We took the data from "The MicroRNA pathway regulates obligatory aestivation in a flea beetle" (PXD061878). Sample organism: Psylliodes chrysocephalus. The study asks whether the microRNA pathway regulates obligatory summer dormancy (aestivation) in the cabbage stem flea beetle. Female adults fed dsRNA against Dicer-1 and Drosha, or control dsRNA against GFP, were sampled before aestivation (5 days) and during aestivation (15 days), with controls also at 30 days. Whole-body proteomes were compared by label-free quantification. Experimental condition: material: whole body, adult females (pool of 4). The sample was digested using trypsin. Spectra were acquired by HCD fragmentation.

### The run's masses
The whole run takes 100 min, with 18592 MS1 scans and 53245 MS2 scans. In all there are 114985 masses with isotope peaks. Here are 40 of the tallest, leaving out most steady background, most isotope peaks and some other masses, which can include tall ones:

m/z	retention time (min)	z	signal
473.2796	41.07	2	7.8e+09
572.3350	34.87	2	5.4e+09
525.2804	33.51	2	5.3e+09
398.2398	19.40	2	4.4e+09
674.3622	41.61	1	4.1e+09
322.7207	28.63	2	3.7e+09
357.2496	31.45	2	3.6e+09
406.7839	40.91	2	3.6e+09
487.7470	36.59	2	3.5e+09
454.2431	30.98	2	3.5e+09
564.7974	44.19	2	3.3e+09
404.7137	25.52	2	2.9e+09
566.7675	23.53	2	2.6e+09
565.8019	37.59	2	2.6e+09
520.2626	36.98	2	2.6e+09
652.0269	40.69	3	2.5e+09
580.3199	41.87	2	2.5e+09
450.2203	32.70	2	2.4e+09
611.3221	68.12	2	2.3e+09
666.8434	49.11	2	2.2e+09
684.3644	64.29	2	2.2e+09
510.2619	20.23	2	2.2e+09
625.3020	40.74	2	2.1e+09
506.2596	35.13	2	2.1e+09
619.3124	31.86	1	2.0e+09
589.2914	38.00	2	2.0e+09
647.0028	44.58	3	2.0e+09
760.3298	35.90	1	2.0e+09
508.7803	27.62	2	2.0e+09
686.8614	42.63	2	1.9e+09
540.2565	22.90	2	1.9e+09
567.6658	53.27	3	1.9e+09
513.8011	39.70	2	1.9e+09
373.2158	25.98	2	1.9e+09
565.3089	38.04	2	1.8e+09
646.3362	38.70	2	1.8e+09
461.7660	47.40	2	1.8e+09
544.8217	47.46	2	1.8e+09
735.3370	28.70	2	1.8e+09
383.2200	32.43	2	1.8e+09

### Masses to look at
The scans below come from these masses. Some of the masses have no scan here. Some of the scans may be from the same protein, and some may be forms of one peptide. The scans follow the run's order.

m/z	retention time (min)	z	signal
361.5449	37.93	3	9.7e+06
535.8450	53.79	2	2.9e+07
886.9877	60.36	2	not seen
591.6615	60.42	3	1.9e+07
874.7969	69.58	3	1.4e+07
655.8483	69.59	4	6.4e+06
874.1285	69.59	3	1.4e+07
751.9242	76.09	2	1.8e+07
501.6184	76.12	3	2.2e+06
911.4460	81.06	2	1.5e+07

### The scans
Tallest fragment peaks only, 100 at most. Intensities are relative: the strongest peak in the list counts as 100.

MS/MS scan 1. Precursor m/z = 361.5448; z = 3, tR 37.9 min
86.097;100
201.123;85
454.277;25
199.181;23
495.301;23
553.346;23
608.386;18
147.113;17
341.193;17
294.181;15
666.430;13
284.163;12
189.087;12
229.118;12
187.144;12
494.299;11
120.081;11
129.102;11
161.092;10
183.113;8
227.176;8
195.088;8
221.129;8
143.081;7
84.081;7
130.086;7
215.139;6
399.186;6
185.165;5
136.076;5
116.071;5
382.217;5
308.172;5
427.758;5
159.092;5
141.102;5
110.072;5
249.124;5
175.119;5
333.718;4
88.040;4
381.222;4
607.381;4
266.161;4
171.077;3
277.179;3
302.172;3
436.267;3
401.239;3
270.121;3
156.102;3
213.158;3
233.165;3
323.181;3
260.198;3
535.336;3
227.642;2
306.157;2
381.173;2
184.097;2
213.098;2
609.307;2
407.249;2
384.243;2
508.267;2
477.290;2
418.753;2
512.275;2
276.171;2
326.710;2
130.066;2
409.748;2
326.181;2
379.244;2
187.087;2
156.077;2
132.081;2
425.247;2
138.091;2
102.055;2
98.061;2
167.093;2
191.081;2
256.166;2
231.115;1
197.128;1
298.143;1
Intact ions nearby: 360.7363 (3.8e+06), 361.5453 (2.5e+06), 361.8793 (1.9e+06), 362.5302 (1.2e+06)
Best candidate: DLSTIVLGHK
Estimated probability: 99%
Close rivals: none in contention
Protein: (S)-2-hydroxy-acid oxidase (PSYICH_LOCUS1715, A0A9P0G381)
Fragment matches: 84.081 is Imm-K-NH3, 86.097 is Imm-L/I, 88.040 is a1, 110.072 is Imm-H, 129.102 is y1-H2O, 130.086 is y1-NH3, 147.113 is y1, 161.092 is int ST-CO, 167.093 is int GH-CO, 171.077 is int ST-H2O, 185.165 is int IV-CO, 187.144 is int TI-CO, 189.087 is int ST, 195.088 is int GH, 197.128 is int TI-H2O, 201.123 is a2, 213.158 is int IV, 215.139 is int TI, 227.642 is y4++, 229.118 is b2, 266.161 is y2-H2O, 277.179 is y5++, 284.163 is int LST-H2O, 298.143 is b3-H2O, 302.172 is int LST, 308.172 is int LGH, 323.181 is y3-H2O, 333.718 is y6++, 341.193 is y3, 384.243 is y7++, 399.186 is b4-H2O, 401.239 is int STIV, 418.753 is y8-H2O++, 427.758 is y8++, 436.267 is y4-H2O, 454.277 is y4, 512.275 is b5-H2O, 553.346 is y5, 666.430 is y6

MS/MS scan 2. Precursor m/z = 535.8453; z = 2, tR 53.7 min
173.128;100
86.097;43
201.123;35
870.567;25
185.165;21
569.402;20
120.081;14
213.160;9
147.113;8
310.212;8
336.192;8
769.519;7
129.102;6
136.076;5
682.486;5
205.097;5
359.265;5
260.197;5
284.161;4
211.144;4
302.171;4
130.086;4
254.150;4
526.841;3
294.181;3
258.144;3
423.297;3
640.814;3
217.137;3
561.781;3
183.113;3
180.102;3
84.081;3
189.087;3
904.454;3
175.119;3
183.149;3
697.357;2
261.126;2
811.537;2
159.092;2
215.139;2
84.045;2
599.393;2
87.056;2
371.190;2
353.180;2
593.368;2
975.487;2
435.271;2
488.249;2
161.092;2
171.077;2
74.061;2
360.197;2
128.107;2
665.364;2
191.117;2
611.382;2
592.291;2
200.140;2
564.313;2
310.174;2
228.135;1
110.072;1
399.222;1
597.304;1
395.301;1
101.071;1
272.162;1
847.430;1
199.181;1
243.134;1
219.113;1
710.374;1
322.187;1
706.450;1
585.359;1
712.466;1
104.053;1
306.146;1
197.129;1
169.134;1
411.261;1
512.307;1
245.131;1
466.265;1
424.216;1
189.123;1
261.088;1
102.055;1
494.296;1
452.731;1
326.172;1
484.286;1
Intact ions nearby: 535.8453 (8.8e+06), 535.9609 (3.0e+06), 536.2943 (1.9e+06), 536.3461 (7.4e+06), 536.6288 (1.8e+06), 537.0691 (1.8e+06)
Best candidate: SITSLPIVLK
Estimated probability: 99%
Close rivals: none in contention
Protein: (S)-2-hydroxy-acid oxidase (PSYICH_LOCUS1715, A0A9P0G381)
Fragment matches: 74.061 is Imm-T, 84.081 is Imm-K-NH3, 86.097 is Imm-L/I, 129.102 is y1-H2O, 130.086 is y1-NH3, 147.113 is y1, 161.092 is int TS-CO, 171.077 is int TS-H2O, 173.128 is a2, 183.113 is b2-H2O, 183.149 is int LP-CO, 189.087 is int TS, 197.129 is int IT-H2O, 201.123 is b2, 211.144 is int LP, 215.139 is int IT, 260.197 is y2, 284.161 is b3-H2O, 302.171 is b3, 310.212 is int PIV, 359.265 is y3, 371.190 is b4-H2O, 399.222 is int TSLP, 411.261 is int SLPI, 423.297 is int LPIV, 526.841 is precursor-H2O++, 569.402 is y5, 682.486 is y6, 769.519 is y7, 870.567 is y8
Probably co-isolated: LVLSAFAGHDTSLFK, 3+, precursor 535.96. Ions: 213.160 is b2, 294.181 is y2, 494.296 is y4, 710.374 is y6, 847.430 is y7, 904.454 is y8, 975.487 is y9

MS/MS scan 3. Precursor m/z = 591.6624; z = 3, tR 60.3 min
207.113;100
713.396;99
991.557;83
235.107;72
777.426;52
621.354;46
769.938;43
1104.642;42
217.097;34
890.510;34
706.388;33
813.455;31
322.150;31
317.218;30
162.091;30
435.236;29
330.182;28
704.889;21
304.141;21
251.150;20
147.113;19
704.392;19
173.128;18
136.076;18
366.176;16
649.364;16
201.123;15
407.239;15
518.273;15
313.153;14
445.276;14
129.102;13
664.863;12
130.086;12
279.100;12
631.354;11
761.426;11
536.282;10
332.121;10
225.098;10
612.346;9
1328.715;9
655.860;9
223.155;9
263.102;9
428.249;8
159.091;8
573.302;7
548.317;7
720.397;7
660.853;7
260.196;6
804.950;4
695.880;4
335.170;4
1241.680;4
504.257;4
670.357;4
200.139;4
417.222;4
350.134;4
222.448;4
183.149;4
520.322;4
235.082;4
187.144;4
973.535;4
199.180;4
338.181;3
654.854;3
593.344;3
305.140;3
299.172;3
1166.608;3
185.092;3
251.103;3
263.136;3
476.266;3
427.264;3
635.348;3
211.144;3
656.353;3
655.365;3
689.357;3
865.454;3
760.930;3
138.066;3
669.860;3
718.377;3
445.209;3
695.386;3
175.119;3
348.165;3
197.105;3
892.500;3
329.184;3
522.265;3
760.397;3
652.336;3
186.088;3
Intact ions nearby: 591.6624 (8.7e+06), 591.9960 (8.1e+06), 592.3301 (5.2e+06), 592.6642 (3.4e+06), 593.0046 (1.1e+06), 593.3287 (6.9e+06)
Best candidate: FSLPSHLTLANFQGLK
Estimated probability: 99%
Close rivals: none in contention
Protein: (S)-2-hydroxy-acid oxidase (PSYICH_LOCUS1715, A0A9P0G381)
Fragment matches: 129.102 is y1-H2O, 130.086 is y1-NH3, 147.113 is y1, 173.128 is int SL-CO, 183.149 is int LP-CO, 185.092 is int PS, 186.088 is int AN, 197.105 is int SH-CO, 201.123 is int SL, 207.113 is a2, 211.144 is int LP, 217.097 is b2-H2O, 223.155 is int HL-CO, 225.098 is int SH, 235.107 is b2, 251.150 is int HL, 260.196 is y2, 299.172 is int LAN, 304.141 is int PSH-H2O, 317.218 is y3, 322.150 is int PSH, 330.182 is b3-H2O, 335.170 is b6++, 338.181 is int SHL, 427.264 is y4-H2O, 428.249 is y4-NH3, 435.236 is int LPSH, 445.276 is y4, 536.282 is int PSHLT, 612.346 is y11-H2O++, 621.354 is y11++, 649.364 is int PSHLTL, 689.357 is y6-NH3, 704.392 is y13-H2O++, 704.889 is y13-NH3++, 706.388 is y6, 713.396 is y13++, 760.397 is y7-NH3, 760.930 is y14-H2O++, 761.426 is y14-NH3++, 769.938 is y14++, 777.426 is y7, 813.455 is y15++, 865.454 is b8-H2O, 890.510 is y8, 991.557 is y9, 1104.642 is y10

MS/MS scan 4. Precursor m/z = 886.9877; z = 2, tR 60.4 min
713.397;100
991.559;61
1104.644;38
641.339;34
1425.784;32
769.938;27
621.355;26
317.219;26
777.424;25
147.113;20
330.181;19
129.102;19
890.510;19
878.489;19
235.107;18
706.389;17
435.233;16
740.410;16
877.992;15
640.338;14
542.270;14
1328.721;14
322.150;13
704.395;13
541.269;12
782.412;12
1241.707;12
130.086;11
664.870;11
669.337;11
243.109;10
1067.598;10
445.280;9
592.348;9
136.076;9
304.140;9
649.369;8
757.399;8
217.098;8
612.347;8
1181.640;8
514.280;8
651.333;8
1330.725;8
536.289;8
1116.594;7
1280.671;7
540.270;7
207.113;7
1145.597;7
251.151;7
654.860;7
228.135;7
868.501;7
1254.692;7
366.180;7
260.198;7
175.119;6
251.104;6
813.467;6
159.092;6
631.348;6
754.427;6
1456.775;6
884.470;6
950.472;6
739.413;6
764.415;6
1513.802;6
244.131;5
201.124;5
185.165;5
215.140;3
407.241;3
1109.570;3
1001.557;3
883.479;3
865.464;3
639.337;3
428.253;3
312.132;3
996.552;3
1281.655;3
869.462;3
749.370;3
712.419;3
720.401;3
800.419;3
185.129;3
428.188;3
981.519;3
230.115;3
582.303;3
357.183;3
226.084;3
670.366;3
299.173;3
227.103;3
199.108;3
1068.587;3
Same neutral mass as scan 3, in a different charge state and at about the same time. Shared peaks include scan 3's y7, y8, y9, y10, y11++, y13++, y14++ and y15++.
Best candidate: FSLPSHLTLANFQGLK
Estimated probability: 99%
Close rivals: none in contention
Protein: (S)-2-hydroxy-acid oxidase (PSYICH_LOCUS1715, A0A9P0G381)
Fragment matches: 129.102 is y1-H2O, 130.086 is y1-NH3, 147.113 is y1, 185.129 is int LA, 201.124 is int SL, 207.113 is a2, 215.140 is int LT, 217.098 is b2-H2O, 235.107 is b2, 251.151 is int HL, 260.198 is y2, 299.173 is int LAN, 304.140 is int PSH-H2O, 317.219 is y3, 322.150 is int PSH, 330.181 is b3-H2O, 428.253 is y4-NH3, 435.233 is int LPSH, 445.280 is y4, 582.303 is b11-H2O++, 592.348 is y5, 612.347 is y11-H2O++, 621.355 is y11++, 641.339 is a6, 649.369 is int PSHLTL, 651.333 is b6-H2O, 664.870 is y12++, 669.337 is b6, 704.395 is y13-H2O++, 706.389 is y6, 713.397 is y13++, 754.427 is a7, 757.399 is b14++, 764.415 is b7-H2O, 769.938 is y14++, 777.424 is y7, 782.412 is b7, 813.467 is y15++, 865.464 is b8-H2O, 877.992 is precursor-H2O++, 878.489 is precursor-NH3++, 883.479 is b8, 890.510 is y8, 991.559 is y9, 996.552 is b9, 1067.598 is b10, 1104.644 is y10, 1181.640 is b11, 1241.707 is y11, 1328.721 is b12, 1425.784 is y13, 1456.775 is b13, 1513.802 is b14

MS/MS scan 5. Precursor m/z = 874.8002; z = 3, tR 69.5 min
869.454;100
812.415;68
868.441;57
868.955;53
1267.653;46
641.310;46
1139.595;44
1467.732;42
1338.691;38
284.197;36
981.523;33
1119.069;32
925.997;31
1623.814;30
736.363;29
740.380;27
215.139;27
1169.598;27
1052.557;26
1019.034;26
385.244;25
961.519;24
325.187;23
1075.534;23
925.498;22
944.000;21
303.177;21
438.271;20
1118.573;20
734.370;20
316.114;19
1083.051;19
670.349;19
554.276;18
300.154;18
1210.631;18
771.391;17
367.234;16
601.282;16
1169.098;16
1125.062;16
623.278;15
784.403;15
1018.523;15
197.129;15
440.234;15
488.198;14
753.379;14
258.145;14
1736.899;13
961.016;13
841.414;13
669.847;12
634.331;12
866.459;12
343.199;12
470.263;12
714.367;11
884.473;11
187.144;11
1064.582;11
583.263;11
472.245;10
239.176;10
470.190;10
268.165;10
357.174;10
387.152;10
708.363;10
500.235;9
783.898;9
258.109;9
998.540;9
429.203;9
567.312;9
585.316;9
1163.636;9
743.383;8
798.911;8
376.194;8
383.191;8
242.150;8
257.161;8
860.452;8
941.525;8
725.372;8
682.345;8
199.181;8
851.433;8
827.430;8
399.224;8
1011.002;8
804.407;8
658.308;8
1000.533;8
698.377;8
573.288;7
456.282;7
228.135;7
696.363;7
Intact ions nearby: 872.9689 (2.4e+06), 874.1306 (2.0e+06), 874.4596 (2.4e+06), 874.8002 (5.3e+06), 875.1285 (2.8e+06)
Best candidate: GILTAEDAILGVEAGASAIQVSNHGAR isolated at M+2
Estimated probability: 99%
Close rivals: none in contention
Protein: (S)-2-hydroxy-acid oxidase (PSYICH_LOCUS1715, A0A9P0G381)
Fragment matches: 187.144 is int LT-CO, 197.129 is int LT-H2O, 215.139 is int LT, 228.135 is int QV, 242.150 is int IQ, 258.109 is int EAG, 284.197 is b3, 300.154 is int DAI, 303.177 is y3, 316.114 is int AED, 343.199 is int ASAI, 357.174 is int GVEA, 367.234 is b4-H2O, 385.244 is b4, 387.152 is int AEDA, 399.224 is int LGVE, 438.271 is b5-H2O, 440.234 is y4, 456.282 is b5, 554.276 is y5, 567.312 is b6-H2O, 585.316 is b6, 634.331 is y13++, 641.310 is y6, 669.847 is y14++, 670.349 is y14++ iso1, 682.345 is b7-H2O, 725.372 is y15-H2O++, 734.370 is y15++, 740.380 is y7, 753.379 is b8-H2O, 771.391 is b8, 783.898 is y16++, 784.403 is y16++ iso1, 812.415 is y17++, 860.452 is y18-NH3++, 866.459 is b9-H2O, 868.441 is y8, 868.955 is y18++, 869.454 is y18++ iso1, 884.473 is b9, 925.498 is y19++, 925.997 is y19++ iso1, 961.016 is y20++, 961.519 is y20++ iso1, 981.523 is y9, 1018.523 is y21++, 1019.034 is y21++ iso1, 1052.557 is y10, 1083.051 is y22++, 1118.573 is y23++, 1119.069 is y23++ iso1, 1139.595 is y11, 1169.098 is y24++, 1169.598 is y24++ iso1, 1210.631 is y12, 1267.653 is y13, 1338.691 is y14, 1467.732 is y15, 1623.814 is y17, 1736.899 is y18

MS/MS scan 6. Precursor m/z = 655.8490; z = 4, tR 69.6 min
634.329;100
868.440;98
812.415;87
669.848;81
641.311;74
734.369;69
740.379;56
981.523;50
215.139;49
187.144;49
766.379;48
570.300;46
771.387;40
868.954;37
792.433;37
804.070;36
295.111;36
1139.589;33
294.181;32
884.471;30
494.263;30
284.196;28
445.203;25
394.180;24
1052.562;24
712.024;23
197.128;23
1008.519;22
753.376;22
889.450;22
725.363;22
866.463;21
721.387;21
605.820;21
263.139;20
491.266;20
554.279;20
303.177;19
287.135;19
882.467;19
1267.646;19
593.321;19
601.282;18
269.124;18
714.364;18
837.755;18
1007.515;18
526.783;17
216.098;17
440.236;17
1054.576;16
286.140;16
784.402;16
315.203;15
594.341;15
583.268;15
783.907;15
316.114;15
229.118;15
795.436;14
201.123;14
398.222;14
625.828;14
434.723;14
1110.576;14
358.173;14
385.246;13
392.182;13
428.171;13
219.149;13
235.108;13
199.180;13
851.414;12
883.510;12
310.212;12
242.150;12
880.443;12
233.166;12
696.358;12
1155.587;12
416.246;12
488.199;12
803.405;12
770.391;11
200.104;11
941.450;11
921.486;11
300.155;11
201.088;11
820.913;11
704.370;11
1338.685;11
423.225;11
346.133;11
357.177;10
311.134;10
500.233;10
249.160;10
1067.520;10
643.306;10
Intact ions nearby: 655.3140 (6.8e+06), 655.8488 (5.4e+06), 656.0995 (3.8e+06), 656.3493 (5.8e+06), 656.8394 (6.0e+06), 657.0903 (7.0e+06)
Best candidate: GILTAEDAILGVEAGASAIQVSNHGAR
Estimated probability: 99%
Close rivals: none in contention
Protein: (S)-2-hydroxy-acid oxidase (PSYICH_LOCUS1715, A0A9P0G381)
Fragment matches: 187.144 is int LT-CO, 197.128 is int LT-H2O, 200.104 is int AGA, 201.088 is int AE, 201.123 is int VE-CO, 215.139 is int LT, 216.098 is int GAS, 229.118 is int VE, 242.150 is int IQ, 284.196 is b3, 286.140 is int GVE, 287.135 is int AGAS, 300.155 is int DAI, 303.177 is y3, 316.114 is int AED, 357.177 is int GVEA, 385.246 is b4, 423.225 is y13+++, 434.723 is y8++, 440.236 is y4, 491.266 is y9++, 526.783 is y10++, 554.279 is y5, 570.300 is y11++, 605.820 is y12++, 634.329 is y13++, 641.311 is y6, 669.848 is y14++, 725.363 is y15-H2O++, 734.369 is y15++, 740.379 is y7, 753.376 is b8-H2O, 771.387 is b8, 783.907 is y16++, 784.402 is y16++ iso1, 803.405 is y17-H2O++, 812.415 is y17++, 851.414 is y8-NH3, 866.463 is b9-H2O, 868.440 is y8, 868.954 is y18++, 884.471 is b9, 981.523 is y9, 1052.562 is y10, 1054.576 is b11, 1139.589 is y11, 1267.646 is y13, 1338.685 is y14
Probably co-isolated: SGSNVFSMFSQAQVAEFK, 3+, precursor 655.31. Ions: 294.181 is y2, 346.133 is b4, 445.203 is b5, 494.263 is y4, 721.387 is y6, 1007.515 is y9

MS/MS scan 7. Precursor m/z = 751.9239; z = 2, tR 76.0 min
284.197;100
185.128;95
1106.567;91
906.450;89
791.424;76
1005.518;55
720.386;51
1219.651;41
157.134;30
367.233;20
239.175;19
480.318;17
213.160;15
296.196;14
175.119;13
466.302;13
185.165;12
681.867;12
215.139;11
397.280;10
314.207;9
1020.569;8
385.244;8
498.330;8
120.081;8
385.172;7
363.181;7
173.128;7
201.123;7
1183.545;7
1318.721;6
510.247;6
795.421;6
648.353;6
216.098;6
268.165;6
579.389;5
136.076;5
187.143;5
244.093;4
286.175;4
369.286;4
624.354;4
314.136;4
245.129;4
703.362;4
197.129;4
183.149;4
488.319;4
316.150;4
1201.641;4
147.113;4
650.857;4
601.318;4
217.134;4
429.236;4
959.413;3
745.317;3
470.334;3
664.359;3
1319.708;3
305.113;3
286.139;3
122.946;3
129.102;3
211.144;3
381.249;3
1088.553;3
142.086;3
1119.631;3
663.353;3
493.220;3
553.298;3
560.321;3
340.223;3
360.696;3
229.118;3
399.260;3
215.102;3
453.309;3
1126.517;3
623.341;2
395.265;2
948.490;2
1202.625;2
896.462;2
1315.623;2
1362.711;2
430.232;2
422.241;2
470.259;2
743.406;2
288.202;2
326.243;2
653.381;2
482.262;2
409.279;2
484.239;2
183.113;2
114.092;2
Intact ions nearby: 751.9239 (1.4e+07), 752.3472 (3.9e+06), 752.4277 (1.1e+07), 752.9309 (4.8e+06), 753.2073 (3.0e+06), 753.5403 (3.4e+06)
Best candidate: ALVLTVDAPIFGMR
Estimated probability: 99%
Close rivals: none in contention
Protein: (S)-2-hydroxy-acid oxidase (PSYICH_LOCUS1715, A0A9P0G381)
Fragment matches: 120.081 is Imm-F, 157.134 is a2, 173.128 is int TV-CO, 175.119 is y1, 183.113 is int TV-H2O, 183.149 is int PI-CO, 185.128 is b2, 185.165 is int LV-CO, 187.143 is int LT-CO, 197.129 is int LT-H2O, 201.123 is int TV, 211.144 is int PI, 213.160 is int LV, 215.102 is int VD, 215.139 is int LT, 284.197 is b3, 286.139 is int VDA, 296.196 is int VLT-H2O, 314.207 is int VLT, 316.150 is int TVD, 326.243 is int LVL, 363.181 is y3, 369.286 is a4, 397.280 is b4, 429.236 is int LTVD, 470.334 is a5, 480.318 is b5-H2O, 493.220 is y4-NH3, 498.330 is b5, 510.247 is y4, 579.389 is b6-H2O, 601.318 is y11-H2O++, 650.857 is y12-H2O++, 703.362 is y6-NH3, 720.386 is y6, 743.406 is precursor-NH3++, 791.424 is y7, 906.450 is y8, 1005.518 is y9, 1088.553 is y10-H2O, 1106.567 is y10, 1201.641 is y11-H2O, 1202.625 is y11-NH3, 1219.651 is y11, 1318.721 is y12

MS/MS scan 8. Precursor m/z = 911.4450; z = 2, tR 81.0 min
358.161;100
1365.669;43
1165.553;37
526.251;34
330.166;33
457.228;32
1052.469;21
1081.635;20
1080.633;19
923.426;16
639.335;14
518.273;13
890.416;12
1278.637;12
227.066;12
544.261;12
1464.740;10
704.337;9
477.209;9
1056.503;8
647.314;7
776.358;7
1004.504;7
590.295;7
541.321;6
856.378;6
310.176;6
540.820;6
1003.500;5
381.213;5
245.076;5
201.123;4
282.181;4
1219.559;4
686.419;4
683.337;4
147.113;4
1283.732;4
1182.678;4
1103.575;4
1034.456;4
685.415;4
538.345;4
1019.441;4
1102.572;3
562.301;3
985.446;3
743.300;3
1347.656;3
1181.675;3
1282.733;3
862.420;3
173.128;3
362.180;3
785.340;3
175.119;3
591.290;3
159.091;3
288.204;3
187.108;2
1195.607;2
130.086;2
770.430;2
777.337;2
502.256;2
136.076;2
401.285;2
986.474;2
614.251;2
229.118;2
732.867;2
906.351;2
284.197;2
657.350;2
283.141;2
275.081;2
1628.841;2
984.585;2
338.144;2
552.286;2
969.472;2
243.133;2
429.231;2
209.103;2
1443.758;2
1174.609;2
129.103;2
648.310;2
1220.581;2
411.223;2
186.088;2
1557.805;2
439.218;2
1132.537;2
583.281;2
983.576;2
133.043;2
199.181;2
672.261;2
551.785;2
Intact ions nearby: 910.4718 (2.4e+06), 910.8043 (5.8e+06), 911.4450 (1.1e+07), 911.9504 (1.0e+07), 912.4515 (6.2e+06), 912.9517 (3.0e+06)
Best candidate: [+42.0106]-SDLVSILEFEEHAYK
Estimated probability: 99%
Close rivals: none in contention
Protein: (S)-2-hydroxy-acid oxidase (PSYICH_LOCUS1715, A0A9P0G381)
Fragment matches: 129.103 is y1-H2O, 130.086 is y1-NH3, 136.076 is Imm-Y, 147.113 is y1, 173.128 is int SI-CO, 187.108 is int VS, 201.123 is int SI, 209.103 is int HA, 227.066 is b2-H2O, 229.118 is int DL, 243.133 is int LE, 245.076 is b2, 310.176 is y2, 330.166 is a3, 338.144 is int EHA, 358.161 is b3, 381.213 is y3, 439.218 is b4-H2O, 457.228 is b4, 518.273 is y4, 526.251 is b5-H2O, 544.261 is b5, 583.281 is y9++, 639.335 is b6-H2O, 647.314 is y5, 657.350 is b6, 683.337 is y11++, 732.867 is y12++, 770.430 is b7, 776.358 is y6, 923.426 is y7, 1034.456 is y8-H2O, 1052.469 is y8, 1165.553 is y9, 1278.637 is y10, 1347.656 is y11-H2O, 1365.669 is y11, 1464.740 is y12

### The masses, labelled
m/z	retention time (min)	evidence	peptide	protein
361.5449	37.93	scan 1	DLSTIVLGHK	(S)-2-hydroxy-acid oxidase (A0A9P0G381)
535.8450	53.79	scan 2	SITSLPIVLK	(S)-2-hydroxy-acid oxidase (A0A9P0G381)
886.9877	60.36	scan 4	FSLPSHLTLANFQGLK	(S)-2-hydroxy-acid oxidase (A0A9P0G381)
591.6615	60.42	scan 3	FSLPSHLTLANFQGLK	(S)-2-hydroxy-acid oxidase (A0A9P0G381)
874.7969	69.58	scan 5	GILTAEDAILGVEAGASAIQVSNHGAR isolated at M+2	(S)-2-hydroxy-acid oxidase (A0A9P0G381)
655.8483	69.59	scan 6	GILTAEDAILGVEAGASAIQVSNHGAR	(S)-2-hydroxy-acid oxidase (A0A9P0G381)
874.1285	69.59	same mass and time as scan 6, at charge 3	GILTAEDAILGVEAGASAIQVSNHGAR	(S)-2-hydroxy-acid oxidase (A0A9P0G381)
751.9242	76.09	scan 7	ALVLTVDAPIFGMR	(S)-2-hydroxy-acid oxidase (A0A9P0G381)
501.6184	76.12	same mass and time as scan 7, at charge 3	ALVLTVDAPIFGMR	(S)-2-hydroxy-acid oxidase (A0A9P0G381)
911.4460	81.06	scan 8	[+42.0106]-SDLVSILEFEEHAYK	(S)-2-hydroxy-acid oxidase (A0A9P0G381)

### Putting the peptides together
- Scans 1, 2, 3, 4, 5, 6, 7 and 8: 6 peptides of (S)-2-hydroxy-acid oxidase (PSYICH_LOCUS1715, A0A9P0G381). These scans cover residues 2-16, 60-69, 153-166, 174-189 and 224-260 of its 366 residues.